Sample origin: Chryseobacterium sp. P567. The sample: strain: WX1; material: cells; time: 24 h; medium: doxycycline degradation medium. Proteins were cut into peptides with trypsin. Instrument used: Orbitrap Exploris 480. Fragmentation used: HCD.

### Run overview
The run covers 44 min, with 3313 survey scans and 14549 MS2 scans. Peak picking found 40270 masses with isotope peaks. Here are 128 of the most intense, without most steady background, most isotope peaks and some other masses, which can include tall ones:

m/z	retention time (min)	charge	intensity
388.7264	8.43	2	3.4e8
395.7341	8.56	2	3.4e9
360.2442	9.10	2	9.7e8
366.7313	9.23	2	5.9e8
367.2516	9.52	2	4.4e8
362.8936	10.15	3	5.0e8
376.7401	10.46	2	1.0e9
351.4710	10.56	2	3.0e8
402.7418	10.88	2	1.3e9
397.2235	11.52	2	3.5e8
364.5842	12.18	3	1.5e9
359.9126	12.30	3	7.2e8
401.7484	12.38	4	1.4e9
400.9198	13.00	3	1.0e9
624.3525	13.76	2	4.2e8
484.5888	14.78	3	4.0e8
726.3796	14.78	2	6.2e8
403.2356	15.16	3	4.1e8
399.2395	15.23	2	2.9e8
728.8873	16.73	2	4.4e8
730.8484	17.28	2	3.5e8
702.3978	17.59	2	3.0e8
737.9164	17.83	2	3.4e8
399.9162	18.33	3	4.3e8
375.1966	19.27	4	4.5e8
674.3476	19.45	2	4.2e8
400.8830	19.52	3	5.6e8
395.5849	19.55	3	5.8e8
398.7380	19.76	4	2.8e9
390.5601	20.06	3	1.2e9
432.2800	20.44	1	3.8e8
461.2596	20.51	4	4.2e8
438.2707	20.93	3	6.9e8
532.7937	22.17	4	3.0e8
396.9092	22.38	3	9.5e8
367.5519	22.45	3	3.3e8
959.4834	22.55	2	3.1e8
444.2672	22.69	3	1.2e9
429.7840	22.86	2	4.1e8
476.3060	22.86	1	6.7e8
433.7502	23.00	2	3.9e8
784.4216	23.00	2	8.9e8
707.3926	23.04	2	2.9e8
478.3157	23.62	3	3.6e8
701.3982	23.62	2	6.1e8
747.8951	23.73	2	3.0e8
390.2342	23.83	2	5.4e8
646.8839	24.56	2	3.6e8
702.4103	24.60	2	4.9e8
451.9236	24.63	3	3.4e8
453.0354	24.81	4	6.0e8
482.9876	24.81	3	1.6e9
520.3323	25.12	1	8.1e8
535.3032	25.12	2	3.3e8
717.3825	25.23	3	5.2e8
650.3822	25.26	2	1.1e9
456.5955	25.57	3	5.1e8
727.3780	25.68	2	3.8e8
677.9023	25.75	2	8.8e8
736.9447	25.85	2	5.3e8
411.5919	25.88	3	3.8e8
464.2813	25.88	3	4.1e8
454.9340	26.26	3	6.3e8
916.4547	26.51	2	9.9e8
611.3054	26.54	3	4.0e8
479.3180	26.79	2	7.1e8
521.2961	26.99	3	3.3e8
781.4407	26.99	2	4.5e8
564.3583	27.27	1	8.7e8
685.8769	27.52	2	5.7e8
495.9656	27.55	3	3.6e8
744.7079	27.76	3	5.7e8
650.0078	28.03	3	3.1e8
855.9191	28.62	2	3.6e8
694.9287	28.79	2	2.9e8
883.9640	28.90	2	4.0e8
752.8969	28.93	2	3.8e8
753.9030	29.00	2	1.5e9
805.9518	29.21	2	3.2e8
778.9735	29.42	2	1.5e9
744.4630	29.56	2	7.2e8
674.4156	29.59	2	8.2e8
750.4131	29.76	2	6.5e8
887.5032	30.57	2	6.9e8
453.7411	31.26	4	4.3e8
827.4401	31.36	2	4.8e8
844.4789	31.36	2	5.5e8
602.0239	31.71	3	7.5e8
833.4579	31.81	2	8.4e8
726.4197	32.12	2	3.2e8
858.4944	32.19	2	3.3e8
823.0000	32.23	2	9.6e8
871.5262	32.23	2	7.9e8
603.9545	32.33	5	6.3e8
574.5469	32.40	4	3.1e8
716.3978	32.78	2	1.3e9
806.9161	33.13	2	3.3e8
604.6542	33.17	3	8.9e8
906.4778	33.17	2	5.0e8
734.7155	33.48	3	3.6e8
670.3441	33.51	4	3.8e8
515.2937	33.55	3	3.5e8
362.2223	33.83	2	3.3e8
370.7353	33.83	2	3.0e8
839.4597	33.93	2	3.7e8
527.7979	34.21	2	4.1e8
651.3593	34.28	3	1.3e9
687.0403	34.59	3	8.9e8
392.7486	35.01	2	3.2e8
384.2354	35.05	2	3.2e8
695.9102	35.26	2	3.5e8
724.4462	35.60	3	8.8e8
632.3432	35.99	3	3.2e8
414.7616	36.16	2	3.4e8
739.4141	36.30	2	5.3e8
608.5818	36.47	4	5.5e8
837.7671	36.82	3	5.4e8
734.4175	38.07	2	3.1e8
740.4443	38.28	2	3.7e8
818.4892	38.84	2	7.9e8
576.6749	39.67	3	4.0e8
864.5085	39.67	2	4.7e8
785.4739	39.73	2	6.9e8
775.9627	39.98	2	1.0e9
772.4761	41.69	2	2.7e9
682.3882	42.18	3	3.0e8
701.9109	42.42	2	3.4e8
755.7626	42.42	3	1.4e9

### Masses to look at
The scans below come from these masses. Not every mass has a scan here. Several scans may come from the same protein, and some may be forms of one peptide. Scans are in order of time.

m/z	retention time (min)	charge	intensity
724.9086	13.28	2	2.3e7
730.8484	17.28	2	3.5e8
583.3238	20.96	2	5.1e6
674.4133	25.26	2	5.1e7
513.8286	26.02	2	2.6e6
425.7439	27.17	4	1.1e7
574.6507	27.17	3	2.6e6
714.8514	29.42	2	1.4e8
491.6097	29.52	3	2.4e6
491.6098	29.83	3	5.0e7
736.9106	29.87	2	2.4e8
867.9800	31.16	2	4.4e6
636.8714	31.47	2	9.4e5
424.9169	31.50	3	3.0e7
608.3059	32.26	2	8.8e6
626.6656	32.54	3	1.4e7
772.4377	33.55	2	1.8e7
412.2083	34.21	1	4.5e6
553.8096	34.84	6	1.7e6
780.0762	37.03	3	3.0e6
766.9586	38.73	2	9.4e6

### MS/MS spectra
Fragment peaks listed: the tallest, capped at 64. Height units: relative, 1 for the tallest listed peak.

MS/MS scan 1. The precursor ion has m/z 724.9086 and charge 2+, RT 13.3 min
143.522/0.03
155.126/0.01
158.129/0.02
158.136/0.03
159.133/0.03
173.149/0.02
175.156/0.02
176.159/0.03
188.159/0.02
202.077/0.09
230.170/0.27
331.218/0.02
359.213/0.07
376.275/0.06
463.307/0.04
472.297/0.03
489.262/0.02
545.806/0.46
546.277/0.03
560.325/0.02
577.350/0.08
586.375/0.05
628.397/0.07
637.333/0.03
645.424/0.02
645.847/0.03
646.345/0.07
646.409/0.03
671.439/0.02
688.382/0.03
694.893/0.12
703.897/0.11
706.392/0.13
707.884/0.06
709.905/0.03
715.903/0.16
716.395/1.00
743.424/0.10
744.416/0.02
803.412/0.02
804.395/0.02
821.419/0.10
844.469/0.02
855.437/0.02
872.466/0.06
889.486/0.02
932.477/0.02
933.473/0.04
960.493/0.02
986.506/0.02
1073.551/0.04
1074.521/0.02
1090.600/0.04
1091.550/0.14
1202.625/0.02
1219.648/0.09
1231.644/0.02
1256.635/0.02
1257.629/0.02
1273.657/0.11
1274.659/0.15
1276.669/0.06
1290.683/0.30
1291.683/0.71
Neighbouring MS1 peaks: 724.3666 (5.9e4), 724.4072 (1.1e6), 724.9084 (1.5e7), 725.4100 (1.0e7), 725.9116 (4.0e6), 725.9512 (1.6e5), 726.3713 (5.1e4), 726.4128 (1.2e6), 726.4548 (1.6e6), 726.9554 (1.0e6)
Best candidate: [TMT6plex]-ELRDENSK[TMT6plex]
P(correct): 99%
Source protein: DNA-directed RNA polymerase subunit beta' (rpoC, A0A411DI51, Chryseobacterium indologenes)
Labelled peaks:
230.170 whole tag
331.218 a1
359.213 b1
376.275 y1
463.307 y2
472.297 b2
489.262 y6(2+)
545.806 y7(2+)
560.325 y3-NH3
577.350 y3
628.397 b3
688.382 y4-H2O
706.392 y4
715.903 precursor-H2O(2+)
716.395 precursor-NH3(2+)
743.424 b4
803.412 y5-H2O
804.395 y5-NH3
821.419 y5
844.469 a5
855.437 b5-NH3
872.466 b5
960.493 y6-NH3
986.506 b6
1090.600 y7

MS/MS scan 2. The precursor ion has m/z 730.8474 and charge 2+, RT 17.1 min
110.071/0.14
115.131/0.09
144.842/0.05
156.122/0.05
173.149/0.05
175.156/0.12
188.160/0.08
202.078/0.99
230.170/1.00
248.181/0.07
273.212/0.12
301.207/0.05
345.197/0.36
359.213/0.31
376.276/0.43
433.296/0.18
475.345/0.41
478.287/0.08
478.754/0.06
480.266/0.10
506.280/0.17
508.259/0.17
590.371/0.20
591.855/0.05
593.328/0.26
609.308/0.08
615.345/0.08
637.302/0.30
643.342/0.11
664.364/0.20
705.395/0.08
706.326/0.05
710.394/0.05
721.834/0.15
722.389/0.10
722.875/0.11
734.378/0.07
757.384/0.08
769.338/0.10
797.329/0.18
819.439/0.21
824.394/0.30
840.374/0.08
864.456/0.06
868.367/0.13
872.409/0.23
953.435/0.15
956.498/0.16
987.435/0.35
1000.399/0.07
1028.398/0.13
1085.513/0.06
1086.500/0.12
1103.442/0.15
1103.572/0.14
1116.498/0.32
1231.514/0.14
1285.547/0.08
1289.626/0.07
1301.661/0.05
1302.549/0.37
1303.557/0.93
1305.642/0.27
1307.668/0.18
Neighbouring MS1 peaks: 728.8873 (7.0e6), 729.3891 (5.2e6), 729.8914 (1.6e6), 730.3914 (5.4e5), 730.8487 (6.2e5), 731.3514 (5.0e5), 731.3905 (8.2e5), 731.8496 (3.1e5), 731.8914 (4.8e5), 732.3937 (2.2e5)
Best candidate: [TMT6plex]-DYEC[Carbamidomethyl]AC[Carbamidomethyl]GK[TMT6plex]
P(correct): 99%
Source protein: DNA-directed RNA polymerase subunit beta' (rpoC, A0A411DI51, Chryseobacterium indologenes)
Labelled peaks:
230.170 whole tag
345.197 b1
376.276 y1
433.296 y2
480.266 a2
508.259 b2
593.328 y3
609.308 a3
637.302 b3
664.364 y4
769.338 a4
797.329 b4
824.394 y5
840.374 a5
868.367 b5
953.435 y6
1000.399 a6
1028.398 b6
1116.498 y7

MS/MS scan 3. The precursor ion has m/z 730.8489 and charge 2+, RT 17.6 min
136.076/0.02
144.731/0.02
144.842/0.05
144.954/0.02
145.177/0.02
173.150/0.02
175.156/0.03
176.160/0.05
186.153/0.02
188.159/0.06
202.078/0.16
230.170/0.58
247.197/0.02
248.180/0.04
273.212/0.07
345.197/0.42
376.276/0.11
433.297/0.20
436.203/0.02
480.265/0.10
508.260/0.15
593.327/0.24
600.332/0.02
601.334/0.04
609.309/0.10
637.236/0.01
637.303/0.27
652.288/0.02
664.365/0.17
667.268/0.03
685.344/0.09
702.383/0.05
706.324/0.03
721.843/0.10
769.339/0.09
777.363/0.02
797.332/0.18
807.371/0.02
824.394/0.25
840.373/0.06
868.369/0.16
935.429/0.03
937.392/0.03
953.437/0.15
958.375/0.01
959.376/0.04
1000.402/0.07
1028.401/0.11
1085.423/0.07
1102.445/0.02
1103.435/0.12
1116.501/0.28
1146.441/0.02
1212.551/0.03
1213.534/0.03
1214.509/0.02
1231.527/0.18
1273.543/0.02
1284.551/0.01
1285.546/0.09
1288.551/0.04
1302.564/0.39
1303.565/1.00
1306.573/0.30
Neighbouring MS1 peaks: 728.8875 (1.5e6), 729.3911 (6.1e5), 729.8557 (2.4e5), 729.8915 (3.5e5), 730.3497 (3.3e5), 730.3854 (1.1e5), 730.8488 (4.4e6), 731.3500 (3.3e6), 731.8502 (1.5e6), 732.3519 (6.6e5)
The same precursor as scan 2. Shared peaks include scan 2's b6, y1, y2, y3, y4, y5, y6 and y7.
Best candidate: [TMT6plex]-DYEC[Carbamidomethyl]AC[Carbamidomethyl]GK[TMT6plex]
P(correct): 99%
Source protein: DNA-directed RNA polymerase subunit beta' (rpoC, A0A411DI51, Chryseobacterium indologenes)
Labelled peaks:
136.076 Y immonium
230.170 whole tag
345.197 b1
376.276 y1
433.297 y2
480.265 a2
508.260 b2
593.327 y3
609.309 a3
637.303 b3
664.365 y4
721.843 precursor-H2O(2+)
769.339 a4
797.332 b4
807.371 y5-NH3
824.394 y5
840.373 a5
868.369 b5
935.429 y6-H2O
953.437 y6
1000.402 a6
1028.401 b6
1085.423 b7
1116.501 y7

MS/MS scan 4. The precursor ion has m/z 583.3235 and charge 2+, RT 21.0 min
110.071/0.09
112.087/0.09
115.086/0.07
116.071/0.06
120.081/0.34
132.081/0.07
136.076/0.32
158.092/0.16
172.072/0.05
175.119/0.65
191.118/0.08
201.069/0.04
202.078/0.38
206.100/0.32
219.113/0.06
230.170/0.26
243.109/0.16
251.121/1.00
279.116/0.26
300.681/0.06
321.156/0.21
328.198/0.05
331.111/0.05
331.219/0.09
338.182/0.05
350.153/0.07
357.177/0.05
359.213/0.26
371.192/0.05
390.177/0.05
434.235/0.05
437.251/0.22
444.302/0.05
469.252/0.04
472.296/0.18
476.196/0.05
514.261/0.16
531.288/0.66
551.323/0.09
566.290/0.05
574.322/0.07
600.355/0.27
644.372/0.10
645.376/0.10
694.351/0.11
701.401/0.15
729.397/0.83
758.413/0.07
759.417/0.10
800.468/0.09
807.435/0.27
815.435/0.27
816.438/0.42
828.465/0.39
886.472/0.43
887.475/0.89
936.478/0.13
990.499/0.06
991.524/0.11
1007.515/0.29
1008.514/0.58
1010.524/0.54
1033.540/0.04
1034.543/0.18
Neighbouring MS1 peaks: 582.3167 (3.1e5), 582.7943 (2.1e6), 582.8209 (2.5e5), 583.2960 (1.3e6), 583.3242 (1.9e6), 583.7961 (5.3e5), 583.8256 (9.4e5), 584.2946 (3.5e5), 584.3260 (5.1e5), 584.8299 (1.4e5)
Best candidate: [TMT6plex]-EIQEVYR
P(correct): 99%
Source protein: DNA-directed RNA polymerase subunit beta' (rpoC, A0A411DI51, Chryseobacterium indologenes)
Labelled peaks:
112.087 R-NH3 immonium
136.076 Y immonium
158.092 y1-NH3
175.119 y1
230.170 whole tag
321.156 y2-NH3
331.219 a1
338.182 y2
357.177 int. QEV
359.213 b1
371.192 int. IQE
437.251 y3
444.302 a2
472.296 b2
566.290 y4
574.322 precursor-H2O(2+)
600.355 b3
694.351 y5
701.401 a4
729.397 b4
800.468 a5
807.435 y6
828.465 b5
991.524 b6

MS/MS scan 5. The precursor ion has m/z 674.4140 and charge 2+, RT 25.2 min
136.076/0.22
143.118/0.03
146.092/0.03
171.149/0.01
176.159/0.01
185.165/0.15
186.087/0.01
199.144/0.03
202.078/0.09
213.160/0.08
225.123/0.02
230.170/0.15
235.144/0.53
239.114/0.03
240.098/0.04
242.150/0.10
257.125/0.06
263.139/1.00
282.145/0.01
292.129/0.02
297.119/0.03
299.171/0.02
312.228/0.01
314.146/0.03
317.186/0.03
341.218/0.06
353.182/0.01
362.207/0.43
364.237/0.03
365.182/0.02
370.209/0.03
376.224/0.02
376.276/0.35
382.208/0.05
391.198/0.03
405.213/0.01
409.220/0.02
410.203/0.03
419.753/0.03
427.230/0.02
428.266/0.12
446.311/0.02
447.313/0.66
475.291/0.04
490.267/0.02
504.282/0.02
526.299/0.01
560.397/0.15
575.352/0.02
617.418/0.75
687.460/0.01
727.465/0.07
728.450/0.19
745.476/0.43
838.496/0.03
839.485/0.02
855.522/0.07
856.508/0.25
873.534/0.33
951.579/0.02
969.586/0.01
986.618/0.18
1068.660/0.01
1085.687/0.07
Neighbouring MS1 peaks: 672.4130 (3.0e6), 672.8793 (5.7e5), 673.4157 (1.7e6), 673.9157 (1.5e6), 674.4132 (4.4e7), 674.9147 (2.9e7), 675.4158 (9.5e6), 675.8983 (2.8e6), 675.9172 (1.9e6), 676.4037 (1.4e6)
Best candidate: YVVIQQGIAK[TMT6plex]
P(correct): 99%
Source protein: DNA-directed RNA polymerase subunit beta' (rpoC, A0A411DI51, Chryseobacterium indologenes)
Labelled peaks:
136.076 Y immonium
171.149 int. VV-CO
185.165 int. VI-CO
186.087 int. QG
199.144 int. VV
213.160 int. VI
230.170 whole tag
235.144 a2
242.150 int. IQ
257.125 int. QQ
263.139 b2
299.171 int. QGI
312.228 int. VVI
314.146 int. QQG
341.218 int. VIQ
362.207 b3
370.209 int. IQQ
376.276 y1
427.230 int. IQQG
447.313 y2
475.291 b4
560.397 y3
617.418 y4
728.450 y5-NH3
745.476 y5
856.508 y6-NH3
873.534 y6
969.586 y7-NH3
986.618 y7
1068.660 y8-NH3
1085.687 y8

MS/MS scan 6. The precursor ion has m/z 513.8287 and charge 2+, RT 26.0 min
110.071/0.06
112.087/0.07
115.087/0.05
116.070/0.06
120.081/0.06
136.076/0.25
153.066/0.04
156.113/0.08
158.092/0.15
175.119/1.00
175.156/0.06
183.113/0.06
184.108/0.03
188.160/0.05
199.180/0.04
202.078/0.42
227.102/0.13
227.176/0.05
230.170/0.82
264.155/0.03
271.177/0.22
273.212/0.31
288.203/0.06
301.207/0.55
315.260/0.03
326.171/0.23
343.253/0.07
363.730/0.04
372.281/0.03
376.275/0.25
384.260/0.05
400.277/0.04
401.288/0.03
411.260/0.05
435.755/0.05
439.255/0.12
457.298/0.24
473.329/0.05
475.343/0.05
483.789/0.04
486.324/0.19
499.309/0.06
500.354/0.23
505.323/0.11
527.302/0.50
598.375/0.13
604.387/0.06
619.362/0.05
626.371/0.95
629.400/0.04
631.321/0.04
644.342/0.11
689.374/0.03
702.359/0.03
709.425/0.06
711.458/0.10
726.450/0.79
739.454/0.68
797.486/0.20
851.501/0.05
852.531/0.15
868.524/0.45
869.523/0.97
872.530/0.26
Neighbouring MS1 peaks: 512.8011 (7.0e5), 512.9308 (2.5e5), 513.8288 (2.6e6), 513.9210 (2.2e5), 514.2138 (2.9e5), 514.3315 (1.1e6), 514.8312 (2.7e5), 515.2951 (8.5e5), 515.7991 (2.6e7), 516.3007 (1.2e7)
Best candidate: [TMT6plex]-APEVILR
P(correct): 99%
Source protein: DNA-directed RNA polymerase subunit beta' (rpoC, A0A411DI51, Chryseobacterium indologenes)
Labelled peaks:
112.087 R-NH3 immonium
158.092 y1-NH3
175.119 y1
199.180 int. IL-CO
227.102 int. PE
227.176 int. IL
230.170 whole tag
271.177 y2-NH3
273.212 a1
288.203 y2
301.207 b1
326.171 int. PEV
363.730 y6(2+)
384.260 y3-NH3
401.288 y3
439.255 int. PEVI
499.309 a3
500.354 y4
527.302 b3
598.375 a4
626.371 b4
629.400 y5
709.425 y6-NH3
711.458 a5
726.450 y6
739.454 b5
852.531 b6

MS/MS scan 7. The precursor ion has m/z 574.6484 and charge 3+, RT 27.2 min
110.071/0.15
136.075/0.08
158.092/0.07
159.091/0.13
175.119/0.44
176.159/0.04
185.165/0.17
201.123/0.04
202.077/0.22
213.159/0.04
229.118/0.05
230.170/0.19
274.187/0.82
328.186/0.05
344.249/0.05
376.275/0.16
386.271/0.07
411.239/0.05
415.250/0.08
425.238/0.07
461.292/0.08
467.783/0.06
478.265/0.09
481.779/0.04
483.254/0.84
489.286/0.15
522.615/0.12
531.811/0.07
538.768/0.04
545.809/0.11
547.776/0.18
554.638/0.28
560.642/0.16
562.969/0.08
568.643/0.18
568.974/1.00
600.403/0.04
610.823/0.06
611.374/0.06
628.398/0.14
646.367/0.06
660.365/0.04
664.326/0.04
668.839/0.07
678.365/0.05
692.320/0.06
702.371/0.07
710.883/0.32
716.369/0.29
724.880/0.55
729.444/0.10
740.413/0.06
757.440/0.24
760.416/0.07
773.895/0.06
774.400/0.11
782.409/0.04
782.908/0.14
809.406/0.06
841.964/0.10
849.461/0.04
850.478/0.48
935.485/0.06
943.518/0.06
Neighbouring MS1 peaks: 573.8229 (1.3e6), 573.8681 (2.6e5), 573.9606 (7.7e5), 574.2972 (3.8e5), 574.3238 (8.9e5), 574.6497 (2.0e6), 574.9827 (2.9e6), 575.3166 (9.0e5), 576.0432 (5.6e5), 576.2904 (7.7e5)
Best candidate: none found

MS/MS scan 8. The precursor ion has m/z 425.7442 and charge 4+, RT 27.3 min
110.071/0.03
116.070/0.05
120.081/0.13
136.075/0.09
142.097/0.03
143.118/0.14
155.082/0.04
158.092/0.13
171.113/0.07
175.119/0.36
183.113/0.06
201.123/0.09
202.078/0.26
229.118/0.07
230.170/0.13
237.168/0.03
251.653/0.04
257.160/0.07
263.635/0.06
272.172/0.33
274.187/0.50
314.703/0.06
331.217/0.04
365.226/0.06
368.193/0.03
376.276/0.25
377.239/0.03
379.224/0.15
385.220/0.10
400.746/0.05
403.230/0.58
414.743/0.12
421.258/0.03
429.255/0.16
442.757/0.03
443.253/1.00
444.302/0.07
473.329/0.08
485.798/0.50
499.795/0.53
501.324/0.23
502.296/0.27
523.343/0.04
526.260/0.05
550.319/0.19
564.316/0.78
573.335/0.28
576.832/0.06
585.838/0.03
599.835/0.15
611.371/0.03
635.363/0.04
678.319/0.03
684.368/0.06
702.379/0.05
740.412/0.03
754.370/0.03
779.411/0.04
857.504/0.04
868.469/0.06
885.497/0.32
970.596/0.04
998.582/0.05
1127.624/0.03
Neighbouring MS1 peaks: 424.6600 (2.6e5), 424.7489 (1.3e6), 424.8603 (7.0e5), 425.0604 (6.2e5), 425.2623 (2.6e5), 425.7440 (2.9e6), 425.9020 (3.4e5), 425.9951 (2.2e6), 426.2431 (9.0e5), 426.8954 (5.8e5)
Best candidate: [TMT6plex]-RIEEAGLEAVEVR
P(correct): 99%
Source protein: DNA-directed RNA polymerase subunit beta' (rpoC, A0A411DI51, Chryseobacterium indologenes)
Labelled peaks:
143.118 int. GL-CO
158.092 y1-NH3
171.113 int. GL
175.119 y1
201.123 int. VE-CO
229.118 int. VE
230.170 whole tag
251.653 y4(2+)
257.160 y2-NH3
274.187 y2
314.703 b3(2+)
379.224 b4(2+)
385.220 y3-H2O
403.230 y3
414.743 b5(2+)
443.253 b6(2+)
499.795 b7(2+)
502.296 y4
564.316 b8(2+)
573.335 y5
599.835 b9(2+)
611.371 b3-NH3
684.368 y6-H2O
702.379 y6
740.412 b4-NH3
857.504 a6
868.469 b6-NH3
885.497 b6
998.582 b7
1127.624 b8

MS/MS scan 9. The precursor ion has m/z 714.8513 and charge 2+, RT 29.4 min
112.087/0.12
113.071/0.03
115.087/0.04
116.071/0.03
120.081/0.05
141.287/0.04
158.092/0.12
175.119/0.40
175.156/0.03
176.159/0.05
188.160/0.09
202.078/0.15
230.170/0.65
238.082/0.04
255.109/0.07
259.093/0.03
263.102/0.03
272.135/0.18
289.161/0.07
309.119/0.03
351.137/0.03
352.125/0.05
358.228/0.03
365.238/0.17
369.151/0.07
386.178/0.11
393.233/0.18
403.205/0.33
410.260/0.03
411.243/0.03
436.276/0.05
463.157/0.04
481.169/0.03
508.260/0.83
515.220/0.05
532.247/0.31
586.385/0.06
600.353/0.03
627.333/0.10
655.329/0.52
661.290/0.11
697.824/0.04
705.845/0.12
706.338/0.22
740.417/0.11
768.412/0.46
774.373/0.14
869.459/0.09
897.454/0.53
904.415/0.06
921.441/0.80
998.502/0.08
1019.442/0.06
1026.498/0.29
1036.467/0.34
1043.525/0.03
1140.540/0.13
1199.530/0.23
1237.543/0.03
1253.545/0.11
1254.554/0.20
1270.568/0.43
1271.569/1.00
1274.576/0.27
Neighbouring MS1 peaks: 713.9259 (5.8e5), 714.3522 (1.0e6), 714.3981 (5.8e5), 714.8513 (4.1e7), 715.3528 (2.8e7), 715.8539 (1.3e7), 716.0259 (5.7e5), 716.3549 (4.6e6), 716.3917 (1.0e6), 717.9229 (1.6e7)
Best candidate: [TMT6plex]-YDFLEENNR
P(correct): 99%
Source protein: DNA-directed RNA polymerase subunit beta' (rpoC, A0A411DI51, Chryseobacterium indologenes)
Labelled peaks:
112.087 R-NH3 immonium
120.081 F immonium
158.092 y1-NH3
175.119 y1
230.170 whole tag
259.093 int. EE
263.102 int. DF
272.135 y2-NH3
289.161 y2
365.238 a1
386.178 y3-NH3
393.233 b1
403.205 y3
508.260 b2
515.220 y4-NH3
532.247 y4
627.333 a3
655.329 b3
661.290 y5
705.845 precursor-H2O(2+)
706.338 precursor-NH3(2+)
740.417 a4
768.412 b4
774.373 y6
869.459 a5
897.454 b5
904.415 y7-NH3
921.441 y7
998.502 a6
1019.442 y8-NH3
1026.498 b6
1036.467 y8
1140.540 b7

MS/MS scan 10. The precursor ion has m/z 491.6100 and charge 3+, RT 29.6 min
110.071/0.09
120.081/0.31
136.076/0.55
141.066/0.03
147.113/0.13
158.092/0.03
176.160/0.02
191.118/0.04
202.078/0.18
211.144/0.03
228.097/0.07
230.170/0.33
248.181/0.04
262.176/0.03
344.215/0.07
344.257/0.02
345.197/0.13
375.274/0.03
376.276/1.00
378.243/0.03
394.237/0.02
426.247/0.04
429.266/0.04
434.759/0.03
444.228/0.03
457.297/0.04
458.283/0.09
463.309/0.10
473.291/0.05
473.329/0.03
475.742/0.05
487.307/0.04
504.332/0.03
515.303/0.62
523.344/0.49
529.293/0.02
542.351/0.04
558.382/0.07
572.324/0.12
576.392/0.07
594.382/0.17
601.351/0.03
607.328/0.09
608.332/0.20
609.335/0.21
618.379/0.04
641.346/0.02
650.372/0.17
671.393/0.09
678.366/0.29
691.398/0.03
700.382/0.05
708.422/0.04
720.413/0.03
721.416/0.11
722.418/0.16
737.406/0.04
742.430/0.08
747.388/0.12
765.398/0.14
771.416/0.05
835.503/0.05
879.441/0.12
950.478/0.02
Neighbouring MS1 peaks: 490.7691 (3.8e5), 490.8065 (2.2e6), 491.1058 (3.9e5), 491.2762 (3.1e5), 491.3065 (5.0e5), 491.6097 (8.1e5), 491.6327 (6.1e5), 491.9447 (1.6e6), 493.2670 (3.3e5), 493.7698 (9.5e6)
Best candidate: [TMT6plex]-DLGYSNAFK[TMT6plex]
P(correct): 99%
Source protein: DNA-directed RNA polymerase subunit beta' (rpoC, A0A411DI51, Chryseobacterium indologenes)
Labelled peaks:
120.081 F immonium
136.076 Y immonium
230.170 whole tag
262.176 y2(2+)
345.197 b1
376.276 y1
458.283 b2
487.307 a3
515.303 b3
523.344 y2
594.382 y3
650.372 a4
678.366 b4
691.398 y4-NH3
708.422 y4
737.406 a5
747.388 b5-H2O
765.398 b5
879.441 b6
950.478 b7

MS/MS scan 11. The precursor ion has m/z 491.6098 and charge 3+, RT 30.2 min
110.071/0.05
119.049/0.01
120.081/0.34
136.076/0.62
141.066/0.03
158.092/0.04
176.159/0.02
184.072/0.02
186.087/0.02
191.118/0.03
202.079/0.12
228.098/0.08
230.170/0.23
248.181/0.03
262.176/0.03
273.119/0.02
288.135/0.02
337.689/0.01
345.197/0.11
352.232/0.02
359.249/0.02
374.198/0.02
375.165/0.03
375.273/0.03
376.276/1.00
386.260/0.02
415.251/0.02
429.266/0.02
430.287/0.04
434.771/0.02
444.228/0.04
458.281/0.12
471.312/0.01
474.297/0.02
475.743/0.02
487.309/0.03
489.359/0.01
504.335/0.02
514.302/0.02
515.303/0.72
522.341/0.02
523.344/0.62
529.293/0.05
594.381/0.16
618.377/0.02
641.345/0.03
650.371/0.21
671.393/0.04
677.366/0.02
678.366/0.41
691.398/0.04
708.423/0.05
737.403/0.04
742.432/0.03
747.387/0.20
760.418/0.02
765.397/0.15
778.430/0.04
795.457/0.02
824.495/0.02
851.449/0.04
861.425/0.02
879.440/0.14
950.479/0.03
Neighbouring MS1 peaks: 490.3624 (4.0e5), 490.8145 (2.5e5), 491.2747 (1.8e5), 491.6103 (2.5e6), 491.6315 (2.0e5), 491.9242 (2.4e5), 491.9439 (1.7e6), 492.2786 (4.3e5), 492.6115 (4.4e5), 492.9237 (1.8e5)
Same precursor as scan 10. The peaks in common include scan 10's b5, b6, b7, y1, y2, y2(2+), y3 and y4.
Best candidate: [TMT6plex]-DLGYSNAFK[TMT6plex]
P(correct): 99%
Source protein: DNA-directed RNA polymerase subunit beta' (rpoC, A0A411DI51, Chryseobacterium indologenes)
Labelled peaks:
120.081 F immonium
136.076 Y immonium
158.092 int. NA-CO
186.087 int. NA
230.170 whole tag
262.176 y2(2+)
273.119 int. SNA
345.197 b1
359.249 y1-NH3
376.276 y1
430.287 a2
458.281 b2
487.309 a3
515.303 b3
523.344 y2
594.381 y3
650.371 a4
678.366 b4
691.398 y4-NH3
708.423 y4
737.403 a5
747.387 b5-H2O
765.397 b5
778.430 y5-NH3
795.457 y5
851.449 a6
861.425 b6-H2O
879.440 b6
950.479 b7

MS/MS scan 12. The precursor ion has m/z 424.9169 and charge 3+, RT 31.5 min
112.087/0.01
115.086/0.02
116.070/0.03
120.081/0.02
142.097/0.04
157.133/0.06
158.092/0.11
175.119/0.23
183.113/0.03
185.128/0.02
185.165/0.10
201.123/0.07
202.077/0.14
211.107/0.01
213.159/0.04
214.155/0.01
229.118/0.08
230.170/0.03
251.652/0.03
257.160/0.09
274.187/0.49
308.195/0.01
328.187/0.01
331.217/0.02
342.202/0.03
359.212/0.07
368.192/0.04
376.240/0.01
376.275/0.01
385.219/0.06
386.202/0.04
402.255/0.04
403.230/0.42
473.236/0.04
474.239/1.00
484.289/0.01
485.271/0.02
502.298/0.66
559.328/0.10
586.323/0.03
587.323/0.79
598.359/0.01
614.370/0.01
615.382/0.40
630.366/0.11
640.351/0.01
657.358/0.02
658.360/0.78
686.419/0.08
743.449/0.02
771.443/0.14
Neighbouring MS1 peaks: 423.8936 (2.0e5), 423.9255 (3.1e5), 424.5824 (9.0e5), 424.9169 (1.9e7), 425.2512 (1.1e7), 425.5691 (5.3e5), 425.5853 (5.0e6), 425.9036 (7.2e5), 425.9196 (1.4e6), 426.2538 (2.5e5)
Best candidate: [TMT6plex]-EDLALVEVR
P(correct): 99%
Source protein: DNA-directed RNA polymerase subunit beta' (rpoC, A0A411DI51, Chryseobacterium indologenes)
Labelled peaks:
112.087 R-NH3 immonium
157.133 int. LA-CO
158.092 y1-NH3
175.119 y1
185.128 int. LA
185.165 int. LV-CO
201.123 int. DL-CO
213.159 int. LV
229.118 int. DL
230.170 whole tag
251.652 y4(2+)
257.160 y2-NH3
274.187 y2
308.195 y5(2+)
328.187 int. VEV
331.217 a1
342.202 int. LVE
359.212 b1
385.219 y3-H2O
386.202 y3-NH3
403.230 y3
474.239 b2
484.289 y4-H2O
485.271 y4-NH3
502.298 y4
559.328 a3
587.323 b3
598.359 y5-NH3
615.382 y5
630.366 a4
640.351 b4-H2O
658.360 b4
686.419 y6
743.449 a5
771.443 b5

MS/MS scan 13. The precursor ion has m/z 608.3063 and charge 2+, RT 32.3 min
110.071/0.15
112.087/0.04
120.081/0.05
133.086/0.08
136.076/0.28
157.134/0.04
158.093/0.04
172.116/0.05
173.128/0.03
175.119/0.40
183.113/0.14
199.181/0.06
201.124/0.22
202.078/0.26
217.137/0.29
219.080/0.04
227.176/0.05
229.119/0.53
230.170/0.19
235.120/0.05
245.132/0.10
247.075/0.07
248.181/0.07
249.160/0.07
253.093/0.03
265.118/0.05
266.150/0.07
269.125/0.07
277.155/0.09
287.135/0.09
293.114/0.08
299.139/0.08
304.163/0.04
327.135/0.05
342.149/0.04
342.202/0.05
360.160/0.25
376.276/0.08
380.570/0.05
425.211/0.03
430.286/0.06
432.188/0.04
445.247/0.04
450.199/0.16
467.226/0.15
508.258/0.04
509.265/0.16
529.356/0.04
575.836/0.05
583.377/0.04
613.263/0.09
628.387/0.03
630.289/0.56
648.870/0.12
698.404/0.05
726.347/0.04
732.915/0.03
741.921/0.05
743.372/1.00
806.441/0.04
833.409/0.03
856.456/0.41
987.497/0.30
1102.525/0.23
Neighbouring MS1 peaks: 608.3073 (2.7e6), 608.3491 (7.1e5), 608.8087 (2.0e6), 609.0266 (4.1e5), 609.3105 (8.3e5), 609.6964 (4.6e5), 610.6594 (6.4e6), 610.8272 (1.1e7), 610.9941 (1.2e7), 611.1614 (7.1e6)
Best candidate: LDMIIYYER
P(correct): 99%
Source protein: DNA-directed RNA polymerase subunit beta' (rpoC, A0A411DI51, Chryseobacterium indologenes)
Labelled peaks:
112.087 R-NH3 immonium
136.076 Y immonium
158.093 y1-NH3
175.119 y1
199.181 int. II-CO
201.124 a2
217.137 int. MI-CO
219.080 int. DM-CO
227.176 int. II
229.119 b2
245.132 int. MI
247.075 int. DM
249.160 int. IY-CO
265.118 int. YE-CO
277.155 int. IY
287.135 y2-NH3
293.114 int. YE
299.139 int. YY-CO
304.163 y2
327.135 int. YY
342.149 b3-H2O
360.160 b3
450.199 y3-NH3
467.226 y3
613.263 y4-NH3
630.289 y4
726.347 y5-NH3
743.372 y5
856.456 y6
987.497 y7
1102.525 y8

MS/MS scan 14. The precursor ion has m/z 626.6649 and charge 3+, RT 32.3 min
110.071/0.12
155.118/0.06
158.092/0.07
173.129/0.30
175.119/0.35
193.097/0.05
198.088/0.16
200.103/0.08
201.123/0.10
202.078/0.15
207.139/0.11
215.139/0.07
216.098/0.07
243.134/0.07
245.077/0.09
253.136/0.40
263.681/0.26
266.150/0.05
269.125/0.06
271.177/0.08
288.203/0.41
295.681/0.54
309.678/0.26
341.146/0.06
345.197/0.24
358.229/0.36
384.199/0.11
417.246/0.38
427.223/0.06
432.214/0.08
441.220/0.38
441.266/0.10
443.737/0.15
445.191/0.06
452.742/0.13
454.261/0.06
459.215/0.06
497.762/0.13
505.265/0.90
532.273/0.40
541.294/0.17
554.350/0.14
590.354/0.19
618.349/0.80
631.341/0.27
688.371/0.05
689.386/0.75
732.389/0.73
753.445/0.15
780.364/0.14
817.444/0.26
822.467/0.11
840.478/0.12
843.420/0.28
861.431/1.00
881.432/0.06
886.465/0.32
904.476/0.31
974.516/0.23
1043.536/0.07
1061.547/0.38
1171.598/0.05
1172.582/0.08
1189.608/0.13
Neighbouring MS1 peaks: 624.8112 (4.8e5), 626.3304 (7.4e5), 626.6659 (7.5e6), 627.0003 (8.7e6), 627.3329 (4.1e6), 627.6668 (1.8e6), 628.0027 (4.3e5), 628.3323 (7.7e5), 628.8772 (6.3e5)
Best candidate: [TMT6plex]-QM[Oxidation]IAQSIETVDEIR
P(correct): 99%
Source protein: DNA-directed RNA polymerase subunit beta' (rpoC, A0A411DI51, Chryseobacterium indologenes)
Labelled peaks:
158.092 y1-NH3
173.129 int. SI-CO
175.119 y1
198.088 int. QS-H2O
200.103 int. AQ
201.123 int. SI
215.139 int. IE-CO
216.098 int. QS
243.134 int. IE
245.077 int. DE
271.177 y2-NH3
288.203 y2
358.229 b1
417.246 y3
441.266 b2-CH4SO
445.191 int. ETVD
505.265 b2
532.273 y4
554.350 b3-CH4SO
590.354 a3
618.349 b3
631.341 y5
689.386 b4
732.389 y6
753.445 b5-CH4SO
817.444 b5
840.478 b6-CH4SO
843.420 y7-H2O
861.431 y7
886.465 b6-H2O
904.476 b6
974.516 y8
1043.536 y9-H2O
1061.547 y9
1171.598 y10-H2O
1172.582 y10-NH3
1189.608 y10

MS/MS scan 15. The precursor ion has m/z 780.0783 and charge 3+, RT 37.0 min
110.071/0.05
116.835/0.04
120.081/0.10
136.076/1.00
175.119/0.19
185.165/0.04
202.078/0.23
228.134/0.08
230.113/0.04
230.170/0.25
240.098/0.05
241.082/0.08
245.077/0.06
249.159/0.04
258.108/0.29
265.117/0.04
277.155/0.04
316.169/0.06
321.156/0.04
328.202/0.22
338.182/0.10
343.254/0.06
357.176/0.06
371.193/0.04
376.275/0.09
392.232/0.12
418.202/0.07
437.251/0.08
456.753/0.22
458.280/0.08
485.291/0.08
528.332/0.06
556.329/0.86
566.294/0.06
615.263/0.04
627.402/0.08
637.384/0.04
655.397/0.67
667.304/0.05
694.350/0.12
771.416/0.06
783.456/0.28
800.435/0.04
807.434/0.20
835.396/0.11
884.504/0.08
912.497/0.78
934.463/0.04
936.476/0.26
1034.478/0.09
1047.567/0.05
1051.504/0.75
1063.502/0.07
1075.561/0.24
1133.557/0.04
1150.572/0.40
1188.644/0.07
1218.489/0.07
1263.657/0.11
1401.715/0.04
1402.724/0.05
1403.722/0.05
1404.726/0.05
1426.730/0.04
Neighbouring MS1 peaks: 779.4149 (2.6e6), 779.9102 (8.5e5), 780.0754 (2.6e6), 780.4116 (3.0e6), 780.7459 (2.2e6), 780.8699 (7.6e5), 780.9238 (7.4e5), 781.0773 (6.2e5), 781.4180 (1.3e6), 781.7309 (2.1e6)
Against scan 4, this peptide measures about 1172.58 Da heavier. The peaks in common include scan 4's y1, y2, y3, y4, y5 and y6.
Best candidate: [TMT6plex]-GPTAVQEYLVN[Deamidated]EIQEVYR
P(correct): 99%
Source protein: DNA-directed RNA polymerase subunit beta' (rpoC, A0A411DI51, Chryseobacterium indologenes)
Labelled peaks:
136.076 Y immonium
175.119 y1
228.134 int. VQ
230.113 int. QE-CO
230.170 whole tag
240.098 int. QE-H2O
245.077 int. N[Deamidated]E
249.159 int. YL-CO
258.108 int. QE
277.155 int. YL
321.156 y2-NH3
338.182 y2
357.176 int. VQE
371.193 int. EIQ
437.251 y3
485.291 b3
528.332 a4
556.329 b4
566.294 y4
627.402 a5
637.384 b5-H2O
655.397 b5
694.350 y5
783.456 b6
807.434 y6
884.504 a7
912.497 b7
936.476 y7
1034.478 y8-NH3
1047.567 a8
1051.504 y8
1075.561 b8
1150.572 y9
1188.644 b9
1263.657 y10
1426.730 y11

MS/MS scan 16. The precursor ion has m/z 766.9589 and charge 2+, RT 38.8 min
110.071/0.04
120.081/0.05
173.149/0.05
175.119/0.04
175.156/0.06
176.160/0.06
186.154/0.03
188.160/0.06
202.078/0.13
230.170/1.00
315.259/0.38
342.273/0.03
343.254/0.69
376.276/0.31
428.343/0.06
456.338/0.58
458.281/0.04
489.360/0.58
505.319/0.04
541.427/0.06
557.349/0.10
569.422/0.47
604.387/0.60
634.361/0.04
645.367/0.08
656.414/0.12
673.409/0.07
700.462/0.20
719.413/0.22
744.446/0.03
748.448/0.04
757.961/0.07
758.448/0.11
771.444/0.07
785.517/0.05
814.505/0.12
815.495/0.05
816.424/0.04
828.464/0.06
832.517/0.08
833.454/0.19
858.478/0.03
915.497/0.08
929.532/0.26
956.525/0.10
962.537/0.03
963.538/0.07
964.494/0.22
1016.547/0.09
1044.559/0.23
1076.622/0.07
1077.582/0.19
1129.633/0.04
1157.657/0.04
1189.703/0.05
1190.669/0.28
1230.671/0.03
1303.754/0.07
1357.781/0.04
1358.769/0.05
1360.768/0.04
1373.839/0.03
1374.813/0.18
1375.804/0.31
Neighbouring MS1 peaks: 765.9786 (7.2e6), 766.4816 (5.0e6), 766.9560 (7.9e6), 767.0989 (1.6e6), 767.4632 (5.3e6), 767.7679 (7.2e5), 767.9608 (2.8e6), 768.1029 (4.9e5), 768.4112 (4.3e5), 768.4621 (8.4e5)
Best candidate: [TMT6plex]-ILLMNN[Deamidated]DLK[TMT6plex]
P(correct): 99%
Source protein: Homogentisate 1,2-dioxygenase (EG352_20270, A0A1Z3VXJ8, Chryseobacterium indologenes)
Labelled peaks:
230.170 whole tag
315.259 a1
343.254 b1
376.276 y1
428.343 a2
456.338 b2
489.360 y2
541.427 a3
569.422 b3
604.387 y3
700.462 b4
719.413 y4
757.961 precursor-H2O(2+)
758.448 precursor-NH3(2+)
814.505 b5
816.424 y5-NH3
833.454 y5
929.532 b6
964.494 y6
1044.559 b7
1077.582 y7
1190.669 y8

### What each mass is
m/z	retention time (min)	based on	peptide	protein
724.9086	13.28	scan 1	[TMT6plex]-ELRDENSK[TMT6plex]	rpoC
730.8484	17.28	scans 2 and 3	[TMT6plex]-DYEC[Carbamidomethyl]AC[Carbamidomethyl]GK[TMT6plex]	rpoC
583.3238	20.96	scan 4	[TMT6plex]-EIQEVYR	rpoC
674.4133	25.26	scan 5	YVVIQQGIAK[TMT6plex]	rpoC
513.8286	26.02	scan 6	[TMT6plex]-APEVILR	rpoC
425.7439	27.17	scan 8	[TMT6plex]-RIEEAGLEAVEVR	rpoC
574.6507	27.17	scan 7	unknown	-
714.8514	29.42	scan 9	[TMT6plex]-YDFLEENNR	rpoC
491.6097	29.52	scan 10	[TMT6plex]-DLGYSNAFK[TMT6plex]	rpoC
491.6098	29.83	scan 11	[TMT6plex]-DLGYSNAFK[TMT6plex]	rpoC
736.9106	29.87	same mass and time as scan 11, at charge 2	[TMT6plex]-DLGYSNAFK[TMT6plex]	rpoC
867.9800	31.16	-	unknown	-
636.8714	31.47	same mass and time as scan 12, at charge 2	[TMT6plex]-EDLALVEVR	rpoC
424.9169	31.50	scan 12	[TMT6plex]-EDLALVEVR	rpoC
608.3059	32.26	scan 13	LDMIIYYER	rpoC
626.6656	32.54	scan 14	[TMT6plex]-QM[Oxidation]IAQSIETVDEIR	rpoC
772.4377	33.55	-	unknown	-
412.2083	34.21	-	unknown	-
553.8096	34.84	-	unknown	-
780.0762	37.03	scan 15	[TMT6plex]-GPTAVQEYLVN[Deamidated]EIQEVYR	rpoC
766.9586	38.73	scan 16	[TMT6plex]-ILLMNN[Deamidated]DLK[TMT6plex]	Homogentisate 1,2-dioxygenase (A0A1Z3VXJ8)

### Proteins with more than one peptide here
- Scans 1, 2, 3, 4, 5, 6, 8, 9, 10, 11, 12, 13, 14 and 15: 12 peptides of DNA-directed RNA polymerase subunit beta' (rpoC, A0A411DI51, Chryseobacterium indologenes). These scans cover residues 60-67, 128-146, 301-307, 638-646, 664-677, 878-890, 1224-1241, 1282-1290, 1316-1323 and 1327-1335 of its 1421 residues.